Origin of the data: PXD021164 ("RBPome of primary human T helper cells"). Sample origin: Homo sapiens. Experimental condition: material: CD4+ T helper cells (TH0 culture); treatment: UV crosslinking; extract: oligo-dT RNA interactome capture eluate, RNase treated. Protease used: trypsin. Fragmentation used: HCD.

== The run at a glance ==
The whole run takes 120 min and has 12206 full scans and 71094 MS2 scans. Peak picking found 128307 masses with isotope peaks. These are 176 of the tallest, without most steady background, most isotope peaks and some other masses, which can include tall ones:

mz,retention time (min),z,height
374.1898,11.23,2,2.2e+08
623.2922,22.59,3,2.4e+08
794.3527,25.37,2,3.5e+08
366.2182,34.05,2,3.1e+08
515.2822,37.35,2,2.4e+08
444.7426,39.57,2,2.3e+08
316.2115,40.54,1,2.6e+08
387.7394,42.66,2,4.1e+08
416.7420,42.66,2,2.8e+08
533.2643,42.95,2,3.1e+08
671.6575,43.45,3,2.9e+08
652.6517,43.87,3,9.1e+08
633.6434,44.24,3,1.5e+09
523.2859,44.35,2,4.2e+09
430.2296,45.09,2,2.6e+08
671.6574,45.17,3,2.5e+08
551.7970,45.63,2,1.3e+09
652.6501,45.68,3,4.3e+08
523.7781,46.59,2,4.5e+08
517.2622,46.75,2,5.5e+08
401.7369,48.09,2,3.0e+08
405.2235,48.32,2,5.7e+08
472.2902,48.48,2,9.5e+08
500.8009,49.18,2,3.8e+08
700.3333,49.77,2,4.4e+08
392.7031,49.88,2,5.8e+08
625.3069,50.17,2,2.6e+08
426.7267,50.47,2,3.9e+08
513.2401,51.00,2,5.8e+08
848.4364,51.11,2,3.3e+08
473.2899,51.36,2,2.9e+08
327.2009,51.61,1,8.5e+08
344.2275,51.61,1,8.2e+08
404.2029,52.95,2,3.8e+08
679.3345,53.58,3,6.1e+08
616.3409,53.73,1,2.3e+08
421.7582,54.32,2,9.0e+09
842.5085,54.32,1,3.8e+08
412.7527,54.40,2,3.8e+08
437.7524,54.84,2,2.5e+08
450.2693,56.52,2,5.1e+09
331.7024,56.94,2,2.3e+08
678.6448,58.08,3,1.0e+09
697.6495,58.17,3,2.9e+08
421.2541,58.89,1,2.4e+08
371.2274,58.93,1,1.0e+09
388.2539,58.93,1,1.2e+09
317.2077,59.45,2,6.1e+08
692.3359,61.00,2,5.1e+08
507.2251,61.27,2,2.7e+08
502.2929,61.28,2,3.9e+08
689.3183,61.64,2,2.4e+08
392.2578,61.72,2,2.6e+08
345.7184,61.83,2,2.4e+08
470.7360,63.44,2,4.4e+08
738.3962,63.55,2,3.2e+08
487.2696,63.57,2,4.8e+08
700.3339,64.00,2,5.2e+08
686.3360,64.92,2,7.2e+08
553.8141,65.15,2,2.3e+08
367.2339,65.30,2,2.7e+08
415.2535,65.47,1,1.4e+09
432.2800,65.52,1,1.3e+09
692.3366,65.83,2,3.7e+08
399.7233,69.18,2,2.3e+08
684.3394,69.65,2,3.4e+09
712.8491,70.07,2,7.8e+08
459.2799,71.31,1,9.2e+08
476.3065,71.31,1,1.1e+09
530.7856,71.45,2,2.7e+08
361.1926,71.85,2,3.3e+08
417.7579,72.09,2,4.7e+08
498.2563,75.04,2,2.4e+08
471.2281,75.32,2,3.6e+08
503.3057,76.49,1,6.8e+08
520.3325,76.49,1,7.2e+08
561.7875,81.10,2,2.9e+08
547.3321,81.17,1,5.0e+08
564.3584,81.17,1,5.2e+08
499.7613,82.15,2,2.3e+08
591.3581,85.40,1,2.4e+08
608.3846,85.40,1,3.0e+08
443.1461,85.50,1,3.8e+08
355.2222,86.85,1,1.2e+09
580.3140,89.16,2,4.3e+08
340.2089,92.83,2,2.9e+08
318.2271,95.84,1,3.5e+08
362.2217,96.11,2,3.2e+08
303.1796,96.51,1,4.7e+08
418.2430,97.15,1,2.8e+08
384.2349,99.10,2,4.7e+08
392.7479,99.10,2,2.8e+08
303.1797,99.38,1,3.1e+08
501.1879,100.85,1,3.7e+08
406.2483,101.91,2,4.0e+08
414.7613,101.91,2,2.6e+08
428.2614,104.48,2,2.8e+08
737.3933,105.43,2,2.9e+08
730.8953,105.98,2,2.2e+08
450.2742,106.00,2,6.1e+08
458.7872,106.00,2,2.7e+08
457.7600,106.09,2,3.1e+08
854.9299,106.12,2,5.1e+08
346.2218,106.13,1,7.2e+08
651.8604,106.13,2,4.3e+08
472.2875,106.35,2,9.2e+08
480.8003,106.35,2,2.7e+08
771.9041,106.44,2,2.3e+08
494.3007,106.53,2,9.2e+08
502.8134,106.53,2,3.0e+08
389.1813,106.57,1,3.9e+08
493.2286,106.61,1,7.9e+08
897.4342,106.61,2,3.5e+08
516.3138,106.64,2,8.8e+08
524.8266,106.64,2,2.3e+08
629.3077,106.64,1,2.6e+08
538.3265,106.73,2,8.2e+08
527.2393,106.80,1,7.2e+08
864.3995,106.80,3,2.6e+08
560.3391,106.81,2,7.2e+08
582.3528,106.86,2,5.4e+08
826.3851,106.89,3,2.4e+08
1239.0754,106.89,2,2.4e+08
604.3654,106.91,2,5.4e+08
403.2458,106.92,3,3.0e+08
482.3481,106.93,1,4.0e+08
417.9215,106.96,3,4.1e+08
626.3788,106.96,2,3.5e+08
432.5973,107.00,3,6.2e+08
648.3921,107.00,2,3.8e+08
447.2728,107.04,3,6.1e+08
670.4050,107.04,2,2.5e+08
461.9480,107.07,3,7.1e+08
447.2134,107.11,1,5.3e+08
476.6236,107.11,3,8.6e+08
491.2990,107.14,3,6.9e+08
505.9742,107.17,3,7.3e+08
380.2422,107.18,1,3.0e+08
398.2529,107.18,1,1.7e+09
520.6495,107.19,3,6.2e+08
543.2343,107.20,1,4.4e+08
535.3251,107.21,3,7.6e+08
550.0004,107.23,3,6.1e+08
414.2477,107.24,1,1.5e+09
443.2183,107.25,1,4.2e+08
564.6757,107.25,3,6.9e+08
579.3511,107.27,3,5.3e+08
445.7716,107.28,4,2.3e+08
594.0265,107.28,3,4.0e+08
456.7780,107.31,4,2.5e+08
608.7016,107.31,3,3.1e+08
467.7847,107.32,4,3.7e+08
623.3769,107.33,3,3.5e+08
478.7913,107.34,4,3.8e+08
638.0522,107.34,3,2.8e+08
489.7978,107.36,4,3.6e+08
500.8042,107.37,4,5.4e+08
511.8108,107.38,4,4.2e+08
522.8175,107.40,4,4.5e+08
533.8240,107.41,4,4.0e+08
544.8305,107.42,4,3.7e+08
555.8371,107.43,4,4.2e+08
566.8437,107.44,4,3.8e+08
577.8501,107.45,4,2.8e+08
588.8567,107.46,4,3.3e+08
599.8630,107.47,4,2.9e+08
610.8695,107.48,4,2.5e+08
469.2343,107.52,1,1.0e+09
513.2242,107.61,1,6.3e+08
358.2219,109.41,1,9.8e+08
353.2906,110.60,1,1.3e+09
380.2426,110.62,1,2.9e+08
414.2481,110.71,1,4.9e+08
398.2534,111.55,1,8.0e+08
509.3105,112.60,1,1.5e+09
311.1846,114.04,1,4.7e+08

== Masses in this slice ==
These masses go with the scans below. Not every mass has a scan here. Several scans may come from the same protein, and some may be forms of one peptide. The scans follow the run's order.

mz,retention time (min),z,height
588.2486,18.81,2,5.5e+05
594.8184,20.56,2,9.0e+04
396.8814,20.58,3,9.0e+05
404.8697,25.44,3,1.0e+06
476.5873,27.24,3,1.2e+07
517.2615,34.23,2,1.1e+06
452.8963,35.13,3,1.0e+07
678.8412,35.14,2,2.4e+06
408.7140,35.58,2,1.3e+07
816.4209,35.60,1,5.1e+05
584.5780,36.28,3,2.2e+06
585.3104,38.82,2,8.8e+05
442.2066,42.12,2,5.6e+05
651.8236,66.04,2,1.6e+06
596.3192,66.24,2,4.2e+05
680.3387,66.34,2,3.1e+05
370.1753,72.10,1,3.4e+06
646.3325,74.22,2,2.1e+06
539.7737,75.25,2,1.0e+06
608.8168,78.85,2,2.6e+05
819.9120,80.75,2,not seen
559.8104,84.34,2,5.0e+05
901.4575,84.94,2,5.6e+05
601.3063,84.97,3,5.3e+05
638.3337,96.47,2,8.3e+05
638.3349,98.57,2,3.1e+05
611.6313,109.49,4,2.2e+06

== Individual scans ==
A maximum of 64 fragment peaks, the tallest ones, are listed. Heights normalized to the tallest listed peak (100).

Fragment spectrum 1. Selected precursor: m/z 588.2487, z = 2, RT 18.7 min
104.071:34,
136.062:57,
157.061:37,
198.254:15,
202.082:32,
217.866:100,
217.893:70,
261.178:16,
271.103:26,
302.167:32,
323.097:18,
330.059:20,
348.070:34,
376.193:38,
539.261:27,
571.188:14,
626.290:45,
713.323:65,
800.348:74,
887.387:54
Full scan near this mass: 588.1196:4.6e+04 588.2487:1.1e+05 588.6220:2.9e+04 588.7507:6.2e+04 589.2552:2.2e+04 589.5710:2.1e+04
Ion assignments: y4 = 376.193 | y5 = 539.261 | y6 = 626.290 | y7 = 713.323 | y8 = 800.348 | y9 = 887.387 | b3 = 202.082 | b4-H2O = 271.103
Ranking:
1) GGSSSSSSYGSGR (99%)

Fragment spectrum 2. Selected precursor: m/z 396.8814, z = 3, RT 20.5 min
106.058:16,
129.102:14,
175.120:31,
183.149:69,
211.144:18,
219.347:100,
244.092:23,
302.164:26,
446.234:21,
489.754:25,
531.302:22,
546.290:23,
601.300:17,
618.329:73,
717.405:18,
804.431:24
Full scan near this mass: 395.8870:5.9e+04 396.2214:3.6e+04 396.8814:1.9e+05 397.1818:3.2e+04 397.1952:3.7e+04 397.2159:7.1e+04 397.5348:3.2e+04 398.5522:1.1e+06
Ion assignments: y1 = 175.120 | y4 = 531.302 | y5 = 618.329 | y6 = 717.405 | y7 = 804.431 | y8^2 = 446.234 | y9^2 = 489.754 | y10^2 = 546.290 | b2 = 211.144 | y5-NH3 = 601.300 | a2 = 183.149
Ranking:
1) PLSSSVSNNKR (99%)

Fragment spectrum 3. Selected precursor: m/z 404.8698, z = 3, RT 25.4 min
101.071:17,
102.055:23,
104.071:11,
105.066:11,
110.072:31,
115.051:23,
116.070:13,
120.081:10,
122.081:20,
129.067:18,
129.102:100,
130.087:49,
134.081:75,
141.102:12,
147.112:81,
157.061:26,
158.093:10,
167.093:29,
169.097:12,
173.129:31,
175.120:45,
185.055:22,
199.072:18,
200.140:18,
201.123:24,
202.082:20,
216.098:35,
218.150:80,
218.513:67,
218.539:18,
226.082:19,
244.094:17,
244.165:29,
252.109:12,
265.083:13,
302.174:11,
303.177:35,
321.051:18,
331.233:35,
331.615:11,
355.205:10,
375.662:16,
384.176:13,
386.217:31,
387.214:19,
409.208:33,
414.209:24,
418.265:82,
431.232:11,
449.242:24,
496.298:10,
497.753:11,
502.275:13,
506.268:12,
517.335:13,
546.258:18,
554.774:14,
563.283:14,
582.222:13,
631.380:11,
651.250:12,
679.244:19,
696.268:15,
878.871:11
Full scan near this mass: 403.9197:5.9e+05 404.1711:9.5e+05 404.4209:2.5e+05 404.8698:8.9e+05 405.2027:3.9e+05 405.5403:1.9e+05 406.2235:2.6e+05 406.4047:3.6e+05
Ion assignments: y1 = 147.112 | y2 = 218.150 | y3 = 331.233 | y4 = 418.265 | y5 = 517.335 | y6 = 631.380 | y8^2 = 449.242 | y9^2 = 506.268 | y10^2 = 563.283 | b2 = 202.082 | b5 = 582.222 | b6 = 696.268 | y1-H2O = 129.102 | y1-NH3 = 130.087 | y2-H2O = 200.140 | y2-NH3 = 201.123 | y9-NH3^2 = 497.753 | y10-NH3^2 = 554.774 | b2-NH3 = 185.055 | b6-NH3 = 679.244 | imm E = 102.055 | imm H = 110.072
Ranking:
1) SNNHENVSLAK (99%)

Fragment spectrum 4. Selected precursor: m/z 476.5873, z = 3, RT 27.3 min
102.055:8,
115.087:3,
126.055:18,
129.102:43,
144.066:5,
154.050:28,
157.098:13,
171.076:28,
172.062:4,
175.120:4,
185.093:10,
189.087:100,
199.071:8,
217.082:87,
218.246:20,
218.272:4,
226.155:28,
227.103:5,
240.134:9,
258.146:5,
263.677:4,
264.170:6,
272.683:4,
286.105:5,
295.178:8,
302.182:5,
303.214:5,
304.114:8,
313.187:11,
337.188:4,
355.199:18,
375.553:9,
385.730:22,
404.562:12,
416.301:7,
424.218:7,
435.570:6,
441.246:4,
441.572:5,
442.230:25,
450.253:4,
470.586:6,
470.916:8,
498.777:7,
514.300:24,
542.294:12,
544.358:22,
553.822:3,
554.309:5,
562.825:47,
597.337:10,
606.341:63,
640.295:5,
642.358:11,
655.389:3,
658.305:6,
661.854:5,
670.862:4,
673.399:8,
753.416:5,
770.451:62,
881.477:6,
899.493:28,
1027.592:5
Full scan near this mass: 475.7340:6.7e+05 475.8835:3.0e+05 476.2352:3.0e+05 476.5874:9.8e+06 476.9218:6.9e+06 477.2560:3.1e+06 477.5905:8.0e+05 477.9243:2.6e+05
Ion assignments: y2 = 303.214 | y3 = 416.301 | y4 = 544.358 | y4^2 = 272.683 | y5 = 673.399 | y6 = 770.451 | y6^2 = 385.730 | y7 = 899.493 | y7^2 = 450.253 | y8 = 1027.592 | y8^2 = 514.300 | y9^2 = 562.825 | y9^3 = 375.553 | y10^2 = 606.341 | y10^3 = 404.562 | y11^2 = 670.862 | b2 = 217.082 | b3 = 304.114 | b6 = 658.305 | y1-H2O = 129.102 | y4-NH3^2 = 264.170 | y5-H2O = 655.389 | y7-H2O = 881.477 | y7-H2O^2 = 441.246 | y9-H2O^2 = 553.822 | y9-NH3^2 = 554.309 | y10-H2O^2 = 597.337 | y11-H2O^2 = 661.854 | b2-H2O = 199.071 | b3-H2O = 286.105 | b6-H2O = 640.295 | a2 = 189.087 | parent-H2O^3 = 470.586 | parent-NH3^3 = 470.916 | int. SP-CO = 157.098 | int. SP = 185.093 | int. PK = 226.155 | int. EP = 227.103 | int. KE-H2O = 240.134 | int. KE = 258.146 | int. SPK-H2O = 295.178 | int. SPK = 313.187 | int. PKE-H2O = 337.188 | int. PKE = 355.199 | int. ESPK = 442.230 | imm E = 102.055
Ranking:
1) SESPKEPEQLRK (99%)

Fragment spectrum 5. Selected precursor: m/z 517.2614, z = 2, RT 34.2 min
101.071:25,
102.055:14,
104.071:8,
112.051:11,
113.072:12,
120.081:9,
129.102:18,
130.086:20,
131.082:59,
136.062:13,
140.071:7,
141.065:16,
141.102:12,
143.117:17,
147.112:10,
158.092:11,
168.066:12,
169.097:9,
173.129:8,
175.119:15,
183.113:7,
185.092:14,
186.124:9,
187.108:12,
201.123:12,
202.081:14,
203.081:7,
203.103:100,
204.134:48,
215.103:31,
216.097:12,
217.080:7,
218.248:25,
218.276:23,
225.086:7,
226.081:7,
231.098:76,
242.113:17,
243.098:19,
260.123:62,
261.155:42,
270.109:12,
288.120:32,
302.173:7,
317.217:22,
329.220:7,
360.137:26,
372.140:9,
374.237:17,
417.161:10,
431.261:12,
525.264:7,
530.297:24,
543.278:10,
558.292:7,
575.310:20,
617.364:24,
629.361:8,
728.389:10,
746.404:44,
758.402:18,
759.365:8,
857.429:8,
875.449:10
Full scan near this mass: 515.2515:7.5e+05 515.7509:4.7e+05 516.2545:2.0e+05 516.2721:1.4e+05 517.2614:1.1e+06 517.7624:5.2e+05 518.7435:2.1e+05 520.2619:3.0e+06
Ion assignments: y1 = 147.112 | y5 = 617.364 | y6 = 746.404 | y7 = 875.449 | b2 = 288.120 | b3 = 417.161 | y1-H2O = 129.102 | y1-NH3 = 130.086 | y6-H2O = 728.389 | y7-H2O = 857.429 | b2-H2O = 270.109 | a1 = 131.082 | a2 = 260.123 | imm Q = 101.071 | imm E = 102.055
Ranking:
1) (cam)-TEEVKQDK (80%)

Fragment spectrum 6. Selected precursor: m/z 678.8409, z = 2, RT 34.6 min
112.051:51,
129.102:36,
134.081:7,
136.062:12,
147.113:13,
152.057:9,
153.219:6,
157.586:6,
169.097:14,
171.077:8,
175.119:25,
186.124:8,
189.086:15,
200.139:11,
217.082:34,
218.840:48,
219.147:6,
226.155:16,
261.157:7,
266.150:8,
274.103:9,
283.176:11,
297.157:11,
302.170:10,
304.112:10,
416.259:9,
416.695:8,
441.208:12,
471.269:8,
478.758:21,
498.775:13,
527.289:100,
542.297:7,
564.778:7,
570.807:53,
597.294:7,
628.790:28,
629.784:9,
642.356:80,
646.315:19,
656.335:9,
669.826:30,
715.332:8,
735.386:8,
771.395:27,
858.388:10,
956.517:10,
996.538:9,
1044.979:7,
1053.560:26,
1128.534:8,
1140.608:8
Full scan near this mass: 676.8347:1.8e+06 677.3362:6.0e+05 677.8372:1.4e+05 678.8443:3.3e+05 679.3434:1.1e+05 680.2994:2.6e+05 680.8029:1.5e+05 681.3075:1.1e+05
Compared with scan 4, the neutral mass is about 71.07 Da lighter. Recurring here: that scan's b2 and b3. Shifted by that mass, divided by the ion's charge: scan 4's y8 to 956.517 (y7 here), y8^2 to 478.758 (y7^2 here), y9^2 to 527.289 (y8^2 here), y10^2 to 570.807 (y9^2 here).
Ion assignments: y1 = 175.119 | y3 = 416.259 | y5 = 642.356 | y6 = 771.395 | y7 = 956.517 | y7^2 = 478.758 | y8 = 1053.560 | y8^2 = 527.289 | y9 = 1140.608 | y9^2 = 570.807 | b2 = 217.082 | b3 = 304.112 | b6 = 715.332 | a2 = 189.086 | parent-H2O^2 = 669.826 | int. PK(cam) = 283.176
Ranking:
1) SESPK(cam)EPEQLR (65%)
2) SESPKE(cam)PEQLR (5%)

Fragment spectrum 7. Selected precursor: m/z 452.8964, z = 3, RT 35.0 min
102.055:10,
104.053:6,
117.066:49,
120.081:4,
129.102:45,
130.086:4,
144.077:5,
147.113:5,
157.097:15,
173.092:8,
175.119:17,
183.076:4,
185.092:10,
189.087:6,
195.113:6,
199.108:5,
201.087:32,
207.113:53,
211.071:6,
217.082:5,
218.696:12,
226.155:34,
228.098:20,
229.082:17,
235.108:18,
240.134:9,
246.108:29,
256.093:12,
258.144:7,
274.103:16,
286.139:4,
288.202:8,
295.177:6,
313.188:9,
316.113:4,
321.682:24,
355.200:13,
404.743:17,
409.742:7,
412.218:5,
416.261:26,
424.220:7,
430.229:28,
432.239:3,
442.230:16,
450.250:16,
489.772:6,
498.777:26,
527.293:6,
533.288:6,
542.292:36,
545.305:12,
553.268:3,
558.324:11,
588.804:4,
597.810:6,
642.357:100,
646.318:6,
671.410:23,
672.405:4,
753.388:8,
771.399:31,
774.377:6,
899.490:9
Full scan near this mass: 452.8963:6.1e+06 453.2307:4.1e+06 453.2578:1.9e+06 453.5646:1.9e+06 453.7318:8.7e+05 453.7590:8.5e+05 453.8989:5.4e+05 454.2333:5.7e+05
Ion assignments: y1 = 175.119 | y2 = 288.202 | y3 = 416.261 | y4 = 545.305 | y5 = 642.357 | y5^2 = 321.682 | y6 = 771.399 | y7 = 899.490 | y7^2 = 450.250 | y8^2 = 498.777 | y9^2 = 542.292 | b2 = 274.103 | y4-H2O = 527.293 | y6-H2O = 753.388 | y8-H2O^2 = 489.772 | y9-H2O^2 = 533.288 | y10-H2O^2 = 597.810 | b2-H2O = 256.093 | a1 = 117.066 | a2 = 246.108 | int. SP-CO = 157.097 | int. SP = 185.092 | int. ES-CO = 189.087 | int. ES = 217.082 | int. PK = 226.155 | int. KE-H2O = 240.134 | int. KE = 258.144 | int. SPK-H2O = 295.177 | int. SPK = 313.188 | int. PKE = 355.200 | int. ESPK = 442.230 | imm E = 102.055
Ranking:
1) (cam)-SESPKEPEQLR (60%)
2) SE(cam)SPKEPEQLR (15%)

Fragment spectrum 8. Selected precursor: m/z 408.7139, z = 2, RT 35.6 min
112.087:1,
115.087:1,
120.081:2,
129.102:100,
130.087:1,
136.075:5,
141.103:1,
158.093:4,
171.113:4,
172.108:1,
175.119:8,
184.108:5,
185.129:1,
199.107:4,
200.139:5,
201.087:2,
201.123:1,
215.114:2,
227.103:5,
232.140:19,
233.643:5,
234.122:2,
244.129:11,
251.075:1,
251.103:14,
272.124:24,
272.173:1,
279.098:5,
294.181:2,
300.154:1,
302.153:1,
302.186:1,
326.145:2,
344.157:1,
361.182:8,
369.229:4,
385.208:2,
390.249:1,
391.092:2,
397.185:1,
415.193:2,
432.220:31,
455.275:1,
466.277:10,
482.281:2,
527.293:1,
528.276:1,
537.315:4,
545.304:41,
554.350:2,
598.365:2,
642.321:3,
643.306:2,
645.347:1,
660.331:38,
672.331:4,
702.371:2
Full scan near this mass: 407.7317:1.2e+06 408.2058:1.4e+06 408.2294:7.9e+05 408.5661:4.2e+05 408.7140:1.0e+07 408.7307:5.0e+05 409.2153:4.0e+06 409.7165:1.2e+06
Ion assignments: y1 = 175.119 | y2 = 232.140 | y3 = 361.182 | y4 = 432.220 | y5 = 545.304 | y6 = 660.331 | b2 = 272.124 | b3 = 385.208 | y1-NH3 = 158.093 | y2-NH3 = 215.114 | y3-NH3 = 344.157 | y4-NH3 = 415.193 | y5-H2O = 527.293 | y5-NH3 = 528.276 | y6-NH3 = 643.306 | a1 = 129.102 | a2 = 244.129 | int. IA = 185.129 | int. AE = 201.087 | int. DIA = 300.154 | imm R-NH3 = 112.087
Ranking:
1) (cam)-VDIAEGR (85%)

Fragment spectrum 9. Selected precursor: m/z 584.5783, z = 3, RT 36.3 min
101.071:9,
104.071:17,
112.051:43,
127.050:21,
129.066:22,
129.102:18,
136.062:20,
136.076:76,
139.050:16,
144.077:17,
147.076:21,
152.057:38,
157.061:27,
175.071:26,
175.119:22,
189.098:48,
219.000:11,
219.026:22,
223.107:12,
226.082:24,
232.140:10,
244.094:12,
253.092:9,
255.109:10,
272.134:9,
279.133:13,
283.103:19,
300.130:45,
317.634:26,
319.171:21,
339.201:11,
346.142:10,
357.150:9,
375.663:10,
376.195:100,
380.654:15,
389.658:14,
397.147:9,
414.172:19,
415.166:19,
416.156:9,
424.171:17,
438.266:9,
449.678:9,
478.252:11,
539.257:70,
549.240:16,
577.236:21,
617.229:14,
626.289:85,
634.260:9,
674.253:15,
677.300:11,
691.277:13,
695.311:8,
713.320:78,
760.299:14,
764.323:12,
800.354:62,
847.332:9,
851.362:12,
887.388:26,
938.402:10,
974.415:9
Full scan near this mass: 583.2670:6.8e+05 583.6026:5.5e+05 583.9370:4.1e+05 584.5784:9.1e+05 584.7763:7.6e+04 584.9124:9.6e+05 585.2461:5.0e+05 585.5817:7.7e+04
Compared with scan 1, this peptide measures about 576.23 Da heavier. Shared peaks include that scan's y4, y5, y6, y7, y8 and y9.
Ion assignments: y1 = 175.119 | y2 = 232.140 | y3 = 319.171 | y4 = 376.195 | y5 = 539.257 | y6 = 626.289 | y7 = 713.320 | y8 = 800.354 | y9 = 887.388 | y10 = 974.415 | b2 = 300.130 | b3 = 357.150 | b4 = 414.172 | b5 = 577.236 | b6 = 634.260 | b7 = 691.277 | y7-H2O = 695.311 | b2-NH3 = 283.103 | b4-NH3 = 397.147 | b6-NH3 = 617.229 | b7-NH3 = 674.253 | b8-H2O = 760.299 | b9-H2O = 847.332 | a1 = 144.077 | a2 = 272.134 | a5 = 549.240 | int. SS-CO = 147.076 | int. SS-H2O = 157.061 | int. SS = 175.071 | imm Q = 101.071 | imm Y = 136.076
Ranking:
1) (cam)-NQGGYGGSSSSSSYGSGR (55%)

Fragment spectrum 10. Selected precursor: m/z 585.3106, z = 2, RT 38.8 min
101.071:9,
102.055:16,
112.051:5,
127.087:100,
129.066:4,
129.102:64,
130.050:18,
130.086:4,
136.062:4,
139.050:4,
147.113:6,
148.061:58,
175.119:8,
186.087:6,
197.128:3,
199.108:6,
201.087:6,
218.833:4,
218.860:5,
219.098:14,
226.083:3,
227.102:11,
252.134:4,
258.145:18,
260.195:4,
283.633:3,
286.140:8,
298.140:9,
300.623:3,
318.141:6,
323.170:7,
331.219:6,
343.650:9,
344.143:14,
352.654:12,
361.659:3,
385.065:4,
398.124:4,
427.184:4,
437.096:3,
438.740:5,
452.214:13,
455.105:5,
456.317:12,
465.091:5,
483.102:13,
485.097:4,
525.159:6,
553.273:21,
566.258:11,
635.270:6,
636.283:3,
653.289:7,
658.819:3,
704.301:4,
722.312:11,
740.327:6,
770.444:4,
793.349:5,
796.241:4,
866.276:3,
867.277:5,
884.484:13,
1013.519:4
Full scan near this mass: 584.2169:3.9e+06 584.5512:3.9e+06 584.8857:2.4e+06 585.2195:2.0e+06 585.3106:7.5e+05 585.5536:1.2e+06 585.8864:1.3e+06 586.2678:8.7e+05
Ion assignments: y1 = 147.113 | y2 = 260.195 | y4 = 456.317 | y7 = 770.444 | y8 = 884.484 | y9 = 1013.519 | b2 = 286.140 | y1-NH3 = 130.086 | b7-H2O = 793.349 | a1 = 129.102 | a2 = 258.145 | imm Q = 101.071 | imm E = 102.055
Ranking:
1) (cam)-VENGQEPVIK (70%)
2) VE(cam)NGQEPVIK (5%)

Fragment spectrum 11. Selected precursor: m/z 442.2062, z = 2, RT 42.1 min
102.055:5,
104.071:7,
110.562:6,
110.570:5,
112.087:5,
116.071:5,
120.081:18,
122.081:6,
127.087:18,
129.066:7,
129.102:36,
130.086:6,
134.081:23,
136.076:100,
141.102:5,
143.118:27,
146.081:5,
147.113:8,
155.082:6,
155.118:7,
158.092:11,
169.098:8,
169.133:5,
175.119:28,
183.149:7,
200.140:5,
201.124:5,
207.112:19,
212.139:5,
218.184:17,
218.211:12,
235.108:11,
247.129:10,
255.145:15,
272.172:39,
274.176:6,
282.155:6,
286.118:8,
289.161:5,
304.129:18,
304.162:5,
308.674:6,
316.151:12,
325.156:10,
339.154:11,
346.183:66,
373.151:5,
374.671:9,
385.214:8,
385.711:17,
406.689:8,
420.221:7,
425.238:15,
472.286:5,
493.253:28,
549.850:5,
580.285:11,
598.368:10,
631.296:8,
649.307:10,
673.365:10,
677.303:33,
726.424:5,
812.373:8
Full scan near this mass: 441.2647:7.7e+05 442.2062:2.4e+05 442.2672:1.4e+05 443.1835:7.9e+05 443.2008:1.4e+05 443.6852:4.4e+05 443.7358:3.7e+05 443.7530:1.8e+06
Ion assignments: y1 = 175.119 | y3 = 289.161 | y4 = 346.183 | y5 = 493.253 | y5^2 = 247.129 | y6 = 580.285 | y7 = 649.307 | y7^2 = 325.156 | y8 = 812.373 | y8^2 = 406.689 | b2 = 235.108 | b3 = 304.129 | y1-NH3 = 158.092 | y7-H2O = 631.296 | y7-H2O^2 = 316.151 | b3-H2O = 286.118 | b4-H2O = 373.151 | a2 = 207.112 | imm R-NH3 = 112.087 | imm F = 120.081 | imm Y = 136.076
Ranking:
1) AYS(-h2o)SFGGGR (90%)

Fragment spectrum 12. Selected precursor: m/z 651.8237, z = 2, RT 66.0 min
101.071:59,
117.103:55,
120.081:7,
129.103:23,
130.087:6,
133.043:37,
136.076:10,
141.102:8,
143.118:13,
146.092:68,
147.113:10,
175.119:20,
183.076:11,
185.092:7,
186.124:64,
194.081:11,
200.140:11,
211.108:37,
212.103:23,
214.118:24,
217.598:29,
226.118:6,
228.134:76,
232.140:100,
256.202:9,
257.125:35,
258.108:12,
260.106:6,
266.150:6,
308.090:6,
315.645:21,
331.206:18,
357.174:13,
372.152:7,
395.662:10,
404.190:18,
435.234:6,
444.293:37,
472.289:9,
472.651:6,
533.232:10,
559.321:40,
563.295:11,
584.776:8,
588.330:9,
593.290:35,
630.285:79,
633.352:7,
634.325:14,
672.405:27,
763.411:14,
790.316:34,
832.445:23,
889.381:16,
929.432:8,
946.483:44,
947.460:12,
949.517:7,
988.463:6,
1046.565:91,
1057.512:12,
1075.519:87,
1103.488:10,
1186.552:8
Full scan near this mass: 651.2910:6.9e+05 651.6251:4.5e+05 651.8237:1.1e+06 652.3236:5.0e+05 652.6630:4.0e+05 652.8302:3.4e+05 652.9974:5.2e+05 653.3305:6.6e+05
Ion assignments: y1 = 175.119 | y2 = 232.140 | y3 = 331.206 | y4 = 444.293 | y5 = 559.321 | y6 = 672.405 | y7 = 832.445 | y8 = 946.483 | y9 = 1075.519 | b2 = 228.134 | b3 = 357.174 | y9-H2O = 1057.512 | y10-NH3 = 1186.552 | y10-H2O^2 = 593.290 | b2-NH3 = 211.108 | a2 = 200.140 | int. QEN = 372.152 | imm Q = 101.071 | imm C(cam) = 133.043
Ranking:
1) VQENC(cam)IDLVGR (99%)

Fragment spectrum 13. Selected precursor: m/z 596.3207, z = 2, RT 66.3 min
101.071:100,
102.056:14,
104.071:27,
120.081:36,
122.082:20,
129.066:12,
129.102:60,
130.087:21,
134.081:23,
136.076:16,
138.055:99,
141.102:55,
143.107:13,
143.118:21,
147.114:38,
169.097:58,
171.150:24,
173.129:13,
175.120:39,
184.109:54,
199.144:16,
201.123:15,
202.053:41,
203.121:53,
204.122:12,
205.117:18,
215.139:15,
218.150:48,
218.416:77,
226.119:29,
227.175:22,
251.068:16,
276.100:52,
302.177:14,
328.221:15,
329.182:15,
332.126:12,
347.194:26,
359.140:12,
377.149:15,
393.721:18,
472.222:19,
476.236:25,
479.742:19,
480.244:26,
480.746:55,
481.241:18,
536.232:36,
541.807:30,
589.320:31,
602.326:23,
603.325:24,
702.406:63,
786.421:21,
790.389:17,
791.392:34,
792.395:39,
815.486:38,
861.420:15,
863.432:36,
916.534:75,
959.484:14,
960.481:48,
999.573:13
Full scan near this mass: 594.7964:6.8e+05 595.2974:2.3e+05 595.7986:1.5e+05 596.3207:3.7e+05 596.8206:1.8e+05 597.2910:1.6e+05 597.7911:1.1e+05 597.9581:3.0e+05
Ion assignments: y1 = 147.114 | y2 = 218.150 | y3 = 347.194 | y4 = 476.236 | y5 = 589.320 | y6 = 702.406 | y7 = 815.486 | y8 = 916.534 | b1 = 129.066 | b2 = 276.100 | b3 = 377.149 | b5 = 603.325 | y1-H2O = 129.102 | y1-NH3 = 130.087 | y2-NH3 = 201.123 | y3-H2O = 329.182 | y9-CH4SO = 999.573 | b3-H2O = 359.140 | b4-H2O = 472.222 | a1 = 101.071 | int. TIL = 328.221 | imm E = 102.056
Ranking:
1) (cam)-AM(ox)TILLEEAK (90%)

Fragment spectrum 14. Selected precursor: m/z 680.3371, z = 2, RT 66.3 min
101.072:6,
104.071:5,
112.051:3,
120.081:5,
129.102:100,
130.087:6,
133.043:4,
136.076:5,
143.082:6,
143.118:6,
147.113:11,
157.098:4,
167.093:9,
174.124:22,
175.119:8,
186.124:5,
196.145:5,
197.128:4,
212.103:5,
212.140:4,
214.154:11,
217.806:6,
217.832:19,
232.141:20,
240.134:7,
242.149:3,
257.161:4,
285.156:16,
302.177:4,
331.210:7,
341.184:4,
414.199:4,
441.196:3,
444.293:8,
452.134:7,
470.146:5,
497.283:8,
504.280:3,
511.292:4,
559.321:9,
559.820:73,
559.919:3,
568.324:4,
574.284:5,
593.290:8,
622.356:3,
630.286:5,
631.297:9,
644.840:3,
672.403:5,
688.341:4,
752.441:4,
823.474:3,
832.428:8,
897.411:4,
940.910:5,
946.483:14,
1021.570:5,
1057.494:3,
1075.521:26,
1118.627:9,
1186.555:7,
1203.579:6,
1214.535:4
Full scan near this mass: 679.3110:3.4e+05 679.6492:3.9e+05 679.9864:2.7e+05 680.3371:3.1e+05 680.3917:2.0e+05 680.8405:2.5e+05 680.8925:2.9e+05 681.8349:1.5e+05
Against scan 12, this peptide measures about 57.03 Da heavier. Shared peaks include that scan's y2, y3, y4, y5, y6, y7, y8 and y9. Shifted by that mass: scan 12's b2 to 285.156, b3 to 414.199.
Ion assignments: y1 = 175.119 | y2 = 232.141 | y3 = 331.210 | y4 = 444.293 | y5 = 559.321 | y6 = 672.403 | y7 = 832.428 | y8 = 946.483 | y9 = 1075.521 | y10 = 1203.579 | b1 = 157.098 | b2 = 285.156 | b3 = 414.199 | y10-NH3 = 1186.555 | y10-H2O^2 = 593.290 | a1 = 129.102 | a2 = 257.161 | imm Q = 101.072 | imm C(cam) = 133.043
Ranking:
1) (cam)-VQENC(cam)IDLVGR (90%)

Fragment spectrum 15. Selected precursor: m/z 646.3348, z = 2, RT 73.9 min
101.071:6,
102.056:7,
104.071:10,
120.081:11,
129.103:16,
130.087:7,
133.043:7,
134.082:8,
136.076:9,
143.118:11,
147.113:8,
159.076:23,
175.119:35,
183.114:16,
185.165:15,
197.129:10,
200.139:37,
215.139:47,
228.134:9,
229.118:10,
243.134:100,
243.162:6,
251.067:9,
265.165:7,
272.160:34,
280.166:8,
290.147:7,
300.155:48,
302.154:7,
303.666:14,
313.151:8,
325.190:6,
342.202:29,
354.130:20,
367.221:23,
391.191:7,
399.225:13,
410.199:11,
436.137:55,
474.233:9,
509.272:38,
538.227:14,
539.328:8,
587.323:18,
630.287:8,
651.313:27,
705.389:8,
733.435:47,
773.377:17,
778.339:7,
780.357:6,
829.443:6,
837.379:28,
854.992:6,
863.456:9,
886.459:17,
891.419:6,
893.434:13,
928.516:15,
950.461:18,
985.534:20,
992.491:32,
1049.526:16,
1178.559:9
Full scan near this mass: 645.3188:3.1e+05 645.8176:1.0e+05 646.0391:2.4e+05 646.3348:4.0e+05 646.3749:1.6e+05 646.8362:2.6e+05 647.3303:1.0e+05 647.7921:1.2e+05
Ion assignments: y1 = 175.119 | y2 = 290.147 | y3 = 391.191 | y4 = 538.227 | y5 = 651.313 | y6 = 837.379 | y7 = 950.461 | y8 = 1049.526 | y9 = 1178.559 | b2 = 243.134 | b3 = 342.202 | y4-CH4SO = 474.233 | y6-CH4SO = 773.377 | y7-CH4SO = 886.459 | y8-CH4SO = 985.534 | a2 = 215.139 | int. VIE(cam) = 399.225 | imm E = 102.056
Ranking:
1) IEVIE(cam)IM(ox)TDR (35%)

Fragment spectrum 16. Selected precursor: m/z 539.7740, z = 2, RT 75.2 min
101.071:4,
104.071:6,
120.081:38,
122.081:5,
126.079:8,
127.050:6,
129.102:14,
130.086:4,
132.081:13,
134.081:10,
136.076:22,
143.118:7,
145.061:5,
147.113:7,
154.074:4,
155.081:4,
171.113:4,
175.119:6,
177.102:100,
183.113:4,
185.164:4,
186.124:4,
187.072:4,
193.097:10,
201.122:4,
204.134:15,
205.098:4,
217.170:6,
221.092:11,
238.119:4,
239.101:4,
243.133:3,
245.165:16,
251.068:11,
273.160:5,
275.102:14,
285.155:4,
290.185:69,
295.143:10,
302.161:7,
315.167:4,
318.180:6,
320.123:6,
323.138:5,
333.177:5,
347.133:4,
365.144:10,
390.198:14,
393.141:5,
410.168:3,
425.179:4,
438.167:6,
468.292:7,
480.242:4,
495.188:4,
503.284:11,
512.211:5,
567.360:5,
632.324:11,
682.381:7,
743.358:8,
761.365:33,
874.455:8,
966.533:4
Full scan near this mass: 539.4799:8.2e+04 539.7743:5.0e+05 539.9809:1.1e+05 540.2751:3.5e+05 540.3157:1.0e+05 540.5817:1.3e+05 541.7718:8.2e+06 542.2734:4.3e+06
Ion assignments: y1 = 147.113 | y2 = 204.134 | y3 = 333.177 | y4 = 390.198 | y5 = 503.284 | y6 = 632.324 | y7 = 761.365 | y8 = 874.455 | b1 = 205.098 | b2 = 318.180 | y1-H2O = 129.102 | y1-NH3 = 130.086 | y2-H2O = 186.124 | y3-H2O = 315.167 | y7-H2O = 743.358 | a1 = 177.102 | a2 = 290.185 | int. LG-CO = 143.118 | int. LG = 171.113 | int. GE = 187.072 | int. LE = 243.133 | imm F = 120.081
Ranking:
1) (cam)-FLEELGEGK (85%)

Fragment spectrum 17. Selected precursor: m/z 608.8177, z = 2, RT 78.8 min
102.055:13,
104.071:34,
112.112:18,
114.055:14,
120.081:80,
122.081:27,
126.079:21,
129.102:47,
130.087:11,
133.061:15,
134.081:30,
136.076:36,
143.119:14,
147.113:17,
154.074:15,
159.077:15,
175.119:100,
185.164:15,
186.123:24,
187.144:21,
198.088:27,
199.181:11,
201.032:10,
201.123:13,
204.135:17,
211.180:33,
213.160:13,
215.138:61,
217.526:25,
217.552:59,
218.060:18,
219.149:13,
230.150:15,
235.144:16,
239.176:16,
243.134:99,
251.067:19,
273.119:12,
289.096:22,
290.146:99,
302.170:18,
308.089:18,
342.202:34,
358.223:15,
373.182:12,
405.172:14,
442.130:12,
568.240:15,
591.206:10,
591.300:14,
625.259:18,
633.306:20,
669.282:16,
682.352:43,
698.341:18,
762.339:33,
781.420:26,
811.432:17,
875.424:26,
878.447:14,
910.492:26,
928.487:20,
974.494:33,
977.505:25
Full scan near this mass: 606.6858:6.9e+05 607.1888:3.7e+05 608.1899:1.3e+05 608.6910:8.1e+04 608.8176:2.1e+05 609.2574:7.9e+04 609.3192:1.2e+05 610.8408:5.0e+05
Ion assignments: y1 = 175.119 | y2 = 290.146 | y3 = 373.182 | y5 = 633.306 | y6 = 762.339 | y7 = 875.424 | y8 = 974.494 | b2 = 243.134 | b3 = 342.202 | y2-NH3 = 273.119 | y6-CH4SO = 698.341 | y7-CH4SO = 811.432 | y8-CH4SO = 910.492 | a2 = 215.138 | imm E = 102.055
Ranking:
1) IEVIEIM(ox)T(-h2o)DR (85%)
2) IEVIEIM(ox)TD(-h2o)R (5%)

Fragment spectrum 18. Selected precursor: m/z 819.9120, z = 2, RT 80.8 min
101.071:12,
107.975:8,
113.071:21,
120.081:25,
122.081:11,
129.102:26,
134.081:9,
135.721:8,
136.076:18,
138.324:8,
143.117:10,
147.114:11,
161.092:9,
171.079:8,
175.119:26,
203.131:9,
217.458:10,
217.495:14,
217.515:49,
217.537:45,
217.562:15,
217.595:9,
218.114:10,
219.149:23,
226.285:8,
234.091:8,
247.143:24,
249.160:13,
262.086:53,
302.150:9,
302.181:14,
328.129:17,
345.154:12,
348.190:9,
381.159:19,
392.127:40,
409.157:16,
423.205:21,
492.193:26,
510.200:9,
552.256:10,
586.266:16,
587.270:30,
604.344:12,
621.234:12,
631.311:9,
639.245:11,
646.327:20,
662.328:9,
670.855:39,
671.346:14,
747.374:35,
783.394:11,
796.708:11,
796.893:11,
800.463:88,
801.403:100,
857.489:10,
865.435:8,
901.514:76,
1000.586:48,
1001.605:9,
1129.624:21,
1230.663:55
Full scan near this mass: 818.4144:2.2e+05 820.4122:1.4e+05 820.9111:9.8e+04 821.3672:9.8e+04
Ion assignments: y1 = 175.119 | y6 = 604.344 | y8 = 800.463 | y9 = 901.514 | y10 = 1000.586 | y11 = 1129.624 | y12 = 1230.663 | b2 = 262.086 | b3 = 409.157 | b4 = 510.200 | b5 = 639.245 | b3-CH4SO = 345.154 | b4-H2O = 492.193 | b5-H2O = 621.234 | a2 = 234.091 | a3 = 381.159 | imm F = 120.081
Ranking:
1) (cam)-M(ox)GFTEVTPVTGASLR (70%)

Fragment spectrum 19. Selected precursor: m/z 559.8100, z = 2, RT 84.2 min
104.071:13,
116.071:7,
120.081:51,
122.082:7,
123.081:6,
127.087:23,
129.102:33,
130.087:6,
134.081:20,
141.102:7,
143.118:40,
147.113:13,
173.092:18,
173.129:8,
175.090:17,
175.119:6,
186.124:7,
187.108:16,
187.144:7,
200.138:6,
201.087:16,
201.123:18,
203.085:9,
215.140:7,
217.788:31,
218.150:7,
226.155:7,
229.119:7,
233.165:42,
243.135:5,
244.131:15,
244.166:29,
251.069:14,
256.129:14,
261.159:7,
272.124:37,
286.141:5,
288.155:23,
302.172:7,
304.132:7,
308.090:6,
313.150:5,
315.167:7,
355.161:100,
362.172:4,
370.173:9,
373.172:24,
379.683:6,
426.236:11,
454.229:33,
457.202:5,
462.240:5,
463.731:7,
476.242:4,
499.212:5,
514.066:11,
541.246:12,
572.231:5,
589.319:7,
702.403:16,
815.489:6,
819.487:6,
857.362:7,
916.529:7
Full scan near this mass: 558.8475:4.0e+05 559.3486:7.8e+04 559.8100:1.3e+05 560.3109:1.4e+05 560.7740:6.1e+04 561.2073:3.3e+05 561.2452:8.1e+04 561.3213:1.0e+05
Against scan 13, this peptide measures about 73.02 Da lighter. Recurring here: that scan's y1, y2, y4, y5, y6, y7 and y8. Moved by the same mass: scan 13's b2 to 203.085, b3 to 304.132.
Ion assignments: y1 = 147.113 | y2 = 218.150 | y4 = 476.242 | y5 = 589.319 | y6 = 702.403 | y7 = 815.489 | y8 = 916.529 | b2 = 203.085 | b3 = 304.132 | y1-H2O = 129.102 | y1-NH3 = 130.087 | y2-H2O = 200.138 | y2-NH3 = 201.123 | a2 = 175.090
Ranking:
1) AMTILLEEAK (90%)

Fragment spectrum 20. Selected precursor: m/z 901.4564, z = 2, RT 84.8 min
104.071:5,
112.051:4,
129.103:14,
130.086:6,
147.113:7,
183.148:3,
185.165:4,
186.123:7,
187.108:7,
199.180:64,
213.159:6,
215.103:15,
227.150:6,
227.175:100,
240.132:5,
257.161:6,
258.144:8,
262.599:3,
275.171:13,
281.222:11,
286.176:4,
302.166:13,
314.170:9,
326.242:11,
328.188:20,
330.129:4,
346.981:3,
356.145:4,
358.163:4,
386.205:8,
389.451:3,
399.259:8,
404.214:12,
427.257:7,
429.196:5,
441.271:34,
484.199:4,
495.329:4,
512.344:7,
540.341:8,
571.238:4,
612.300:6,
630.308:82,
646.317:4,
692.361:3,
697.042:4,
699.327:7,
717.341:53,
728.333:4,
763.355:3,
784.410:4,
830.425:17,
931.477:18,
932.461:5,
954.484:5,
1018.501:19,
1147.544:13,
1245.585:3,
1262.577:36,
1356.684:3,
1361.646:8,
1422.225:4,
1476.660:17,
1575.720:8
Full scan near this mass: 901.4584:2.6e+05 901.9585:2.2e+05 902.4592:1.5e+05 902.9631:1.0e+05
Ion assignments: y1 = 147.113 | y2 = 275.171 | y3 = 404.214 | y5 = 630.308 | y6 = 717.341 | y7 = 830.425 | y8 = 931.477 | y9 = 1018.501 | y10 = 1147.544 | y11 = 1262.577 | y12 = 1361.646 | y13 = 1476.660 | y14 = 1575.720 | b2 = 227.175 | b3 = 326.242 | b4 = 441.271 | b5 = 540.341 | b7 = 784.410 | y1-H2O = 129.103 | y1-NH3 = 130.086 | y2-H2O = 257.161 | y2-NH3 = 258.144 | y3-H2O = 386.205 | y5-H2O = 612.300 | y6-H2O = 699.327 | b9-H2O = 954.484 | a2 = 199.180 | a5 = 512.344 | int. LV-CO = 185.165 | int. VD-CO = 187.108 | int. LV = 213.159 | int. VD = 215.103 | int. VDV = 314.170 | int. LVD = 328.188 | int. DVD = 330.129 | int. PEE = 356.145 | int. LVDV = 427.257 | int. VDVD = 429.196
Ranking:
1) LLVDVDESTLSPEEQK (99%)

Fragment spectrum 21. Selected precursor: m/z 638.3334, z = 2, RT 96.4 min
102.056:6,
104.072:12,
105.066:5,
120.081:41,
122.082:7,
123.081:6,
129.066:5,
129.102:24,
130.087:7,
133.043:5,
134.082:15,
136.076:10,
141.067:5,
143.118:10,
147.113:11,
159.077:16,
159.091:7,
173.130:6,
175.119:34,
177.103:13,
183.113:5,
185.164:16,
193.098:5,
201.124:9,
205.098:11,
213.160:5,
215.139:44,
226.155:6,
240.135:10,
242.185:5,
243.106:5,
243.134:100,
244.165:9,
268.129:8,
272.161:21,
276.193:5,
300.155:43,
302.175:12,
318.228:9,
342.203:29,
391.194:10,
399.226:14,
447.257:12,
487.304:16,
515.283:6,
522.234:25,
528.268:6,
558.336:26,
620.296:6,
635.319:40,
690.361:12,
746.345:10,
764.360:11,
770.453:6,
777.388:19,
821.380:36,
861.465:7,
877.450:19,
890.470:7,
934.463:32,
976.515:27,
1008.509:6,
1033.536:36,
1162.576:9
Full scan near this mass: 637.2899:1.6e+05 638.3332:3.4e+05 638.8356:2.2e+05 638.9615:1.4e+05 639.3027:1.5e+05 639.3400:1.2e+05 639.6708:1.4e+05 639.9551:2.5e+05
Relative to scan 17, this peptide measures about 59.03 Da heavier. The peaks in common include scan 17's b2, b3 and y1. Shifted by that mass: that scan's y6 to 821.380, y7 to 934.463, y8 to 1033.536.
Ion assignments: y1 = 175.119 | y3 = 391.194 | y4 = 522.234 | y5 = 635.319 | y6 = 821.380 | y7 = 934.463 | y8 = 1033.536 | y9 = 1162.576 | b2 = 243.134 | b3 = 342.203 | a2 = 215.139 | int. VIE(cam) = 399.226 | int. EVIE(cam) = 528.268 | imm E = 102.056
Ranking:
1) IEVIE(cam)IMTDR (55%)
2) IE(cam)VIEIMTDR (15%)

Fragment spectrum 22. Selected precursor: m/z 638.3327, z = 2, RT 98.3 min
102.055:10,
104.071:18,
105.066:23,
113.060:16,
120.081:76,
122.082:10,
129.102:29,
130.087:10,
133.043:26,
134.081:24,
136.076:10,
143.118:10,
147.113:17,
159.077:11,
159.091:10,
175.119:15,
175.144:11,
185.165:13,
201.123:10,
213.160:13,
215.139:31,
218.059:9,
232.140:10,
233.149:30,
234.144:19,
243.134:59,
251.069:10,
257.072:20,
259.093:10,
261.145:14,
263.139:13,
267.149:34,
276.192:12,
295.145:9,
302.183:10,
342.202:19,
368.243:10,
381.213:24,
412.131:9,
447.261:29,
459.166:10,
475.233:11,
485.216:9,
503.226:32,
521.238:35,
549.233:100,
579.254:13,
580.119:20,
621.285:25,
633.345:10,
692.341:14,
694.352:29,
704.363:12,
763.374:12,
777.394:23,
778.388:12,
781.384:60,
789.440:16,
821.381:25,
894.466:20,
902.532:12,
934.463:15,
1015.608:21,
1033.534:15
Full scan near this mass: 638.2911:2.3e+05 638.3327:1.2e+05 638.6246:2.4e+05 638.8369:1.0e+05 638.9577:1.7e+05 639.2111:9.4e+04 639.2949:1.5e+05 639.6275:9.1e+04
Against scan 17, this peptide measures about 59.03 Da heavier. Shared peaks include scan 17's b2, b3 and y1. Moved by the same mass: that scan's y5 to 692.341, y6 to 821.381, y7 to 934.463, y8 to 1033.534.
Ion assignments: y1 = 175.119 | y4 = 579.254 | y5 = 692.341 | y6 = 821.381 | y7 = 934.463 | y8 = 1033.534 | b2 = 243.134 | b3 = 342.202 | a2 = 215.139 | imm E = 102.055
Ranking:
1) IEVIEIMTD(cam)R (65%)
2) IEVIEIM(cam)TDR (5%)

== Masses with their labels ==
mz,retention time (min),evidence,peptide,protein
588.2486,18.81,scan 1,GGSSSSSSYGSGR,HNRNPA1 (or a close relative)
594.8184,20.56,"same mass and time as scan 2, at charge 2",PLSSSVSNNKR,YTHDC1
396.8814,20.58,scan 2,PLSSSVSNNKR,YTHDC1
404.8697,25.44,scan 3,SNNHENVSLAK,YTHDC1
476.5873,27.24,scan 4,SESPKEPEQLRK,HNRNPA1 (or a close relative)
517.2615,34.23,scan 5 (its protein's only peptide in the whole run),(cam)-TEEVKQDK (uncertain),"UGGT1, if the peptide is right (rests on one peptide)"
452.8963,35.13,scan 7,(cam)-SESPKEPEQLR (uncertain),"HNRNPA1 (or a close relative), if the peptide is right"
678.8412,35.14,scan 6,SESPK(cam)EPEQLR (uncertain),"HNRNPA1 (or a close relative), if the peptide is right"
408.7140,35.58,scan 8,(cam)-VDIAEGR,EIF4H
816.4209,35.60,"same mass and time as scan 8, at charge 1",(cam)-VDIAEGR,EIF4H
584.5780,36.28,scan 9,(cam)-NQGGYGGSSSSSSYGSGR (uncertain),"HNRNPA1 (or a close relative), if the peptide is right"
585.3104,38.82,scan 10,(cam)-VENGQEPVIK (uncertain),"ADAR, if the peptide is right"
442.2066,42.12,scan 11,AYS(-h2o)SFGGGR,EIF4H
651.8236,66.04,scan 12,VQENC(cam)IDLVGR,SF3B1
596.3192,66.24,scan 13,(cam)-AM(ox)TILLEEAK,ADAR
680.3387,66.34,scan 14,(cam)-VQENC(cam)IDLVGR,SF3B1
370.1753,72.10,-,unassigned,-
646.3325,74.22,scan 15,IEVIE(cam)IM(ox)TDR (only a guess),"HNRNPA1 (or a close relative), if the peptide is right"
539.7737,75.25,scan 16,(cam)-FLEELGEGK,ADAR
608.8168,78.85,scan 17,IEVIEIM(ox)T(-h2o)DR (site uncertain),HNRNPA1 (or a close relative)
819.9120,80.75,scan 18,(cam)-M(ox)GFTEVTPVTGASLR (uncertain),"ADAR, if the peptide is right"
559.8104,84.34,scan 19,AMTILLEEAK,ADAR
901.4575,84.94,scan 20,LLVDVDESTLSPEEQK,SF3B1
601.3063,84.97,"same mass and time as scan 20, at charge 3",LLVDVDESTLSPEEQK,SF3B1
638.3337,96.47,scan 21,IEVIE(cam)IMTDR (uncertain),"HNRNPA1 (or a close relative), if the peptide is right"
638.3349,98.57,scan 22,IEVIEIMTD(cam)R (uncertain),"HNRNPA1 (or a close relative), if the peptide is right"
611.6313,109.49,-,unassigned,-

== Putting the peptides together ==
- Scans 1, 4 and 17: 3 peptides of Heterogeneous nuclear ribonucleoprotein A1 (HNRNPA1, P09651). These scans cover residues 4-15, 131-140 and 358-370 of its 372 residues. Each could also come from a close relative. Scans 6, 7, 9, 15, 21 and 22 may belong here too.
- Scans 2 and 3: 2 peptides of YTH domain-containing protein 1 (YTHDC1, Q96MU7). These scans cover residues 73-83 and 362-372 of its 727 residues.
- Scans 8 and 11: 2 peptides of Eukaryotic translation initiation factor 4H (EIF4H, Q15056). These scans cover residues 11-19 and 113-119 of its 248 residues.
- Scans 12, 14 and 20: 2 peptides of Splicing factor 3B subunit 1 (SF3B1, O75533). These scans cover residues 478-493 and 1031-1041 of its 1304 residues.
- Scans 13, 16 and 19: 2 peptides of Double-stranded RNA-specific adenosine deaminase (ADAR, P55265). These scans cover residues 146-154 and 565-574 of its 1226 residues. Scans 10 and 18 may belong here too.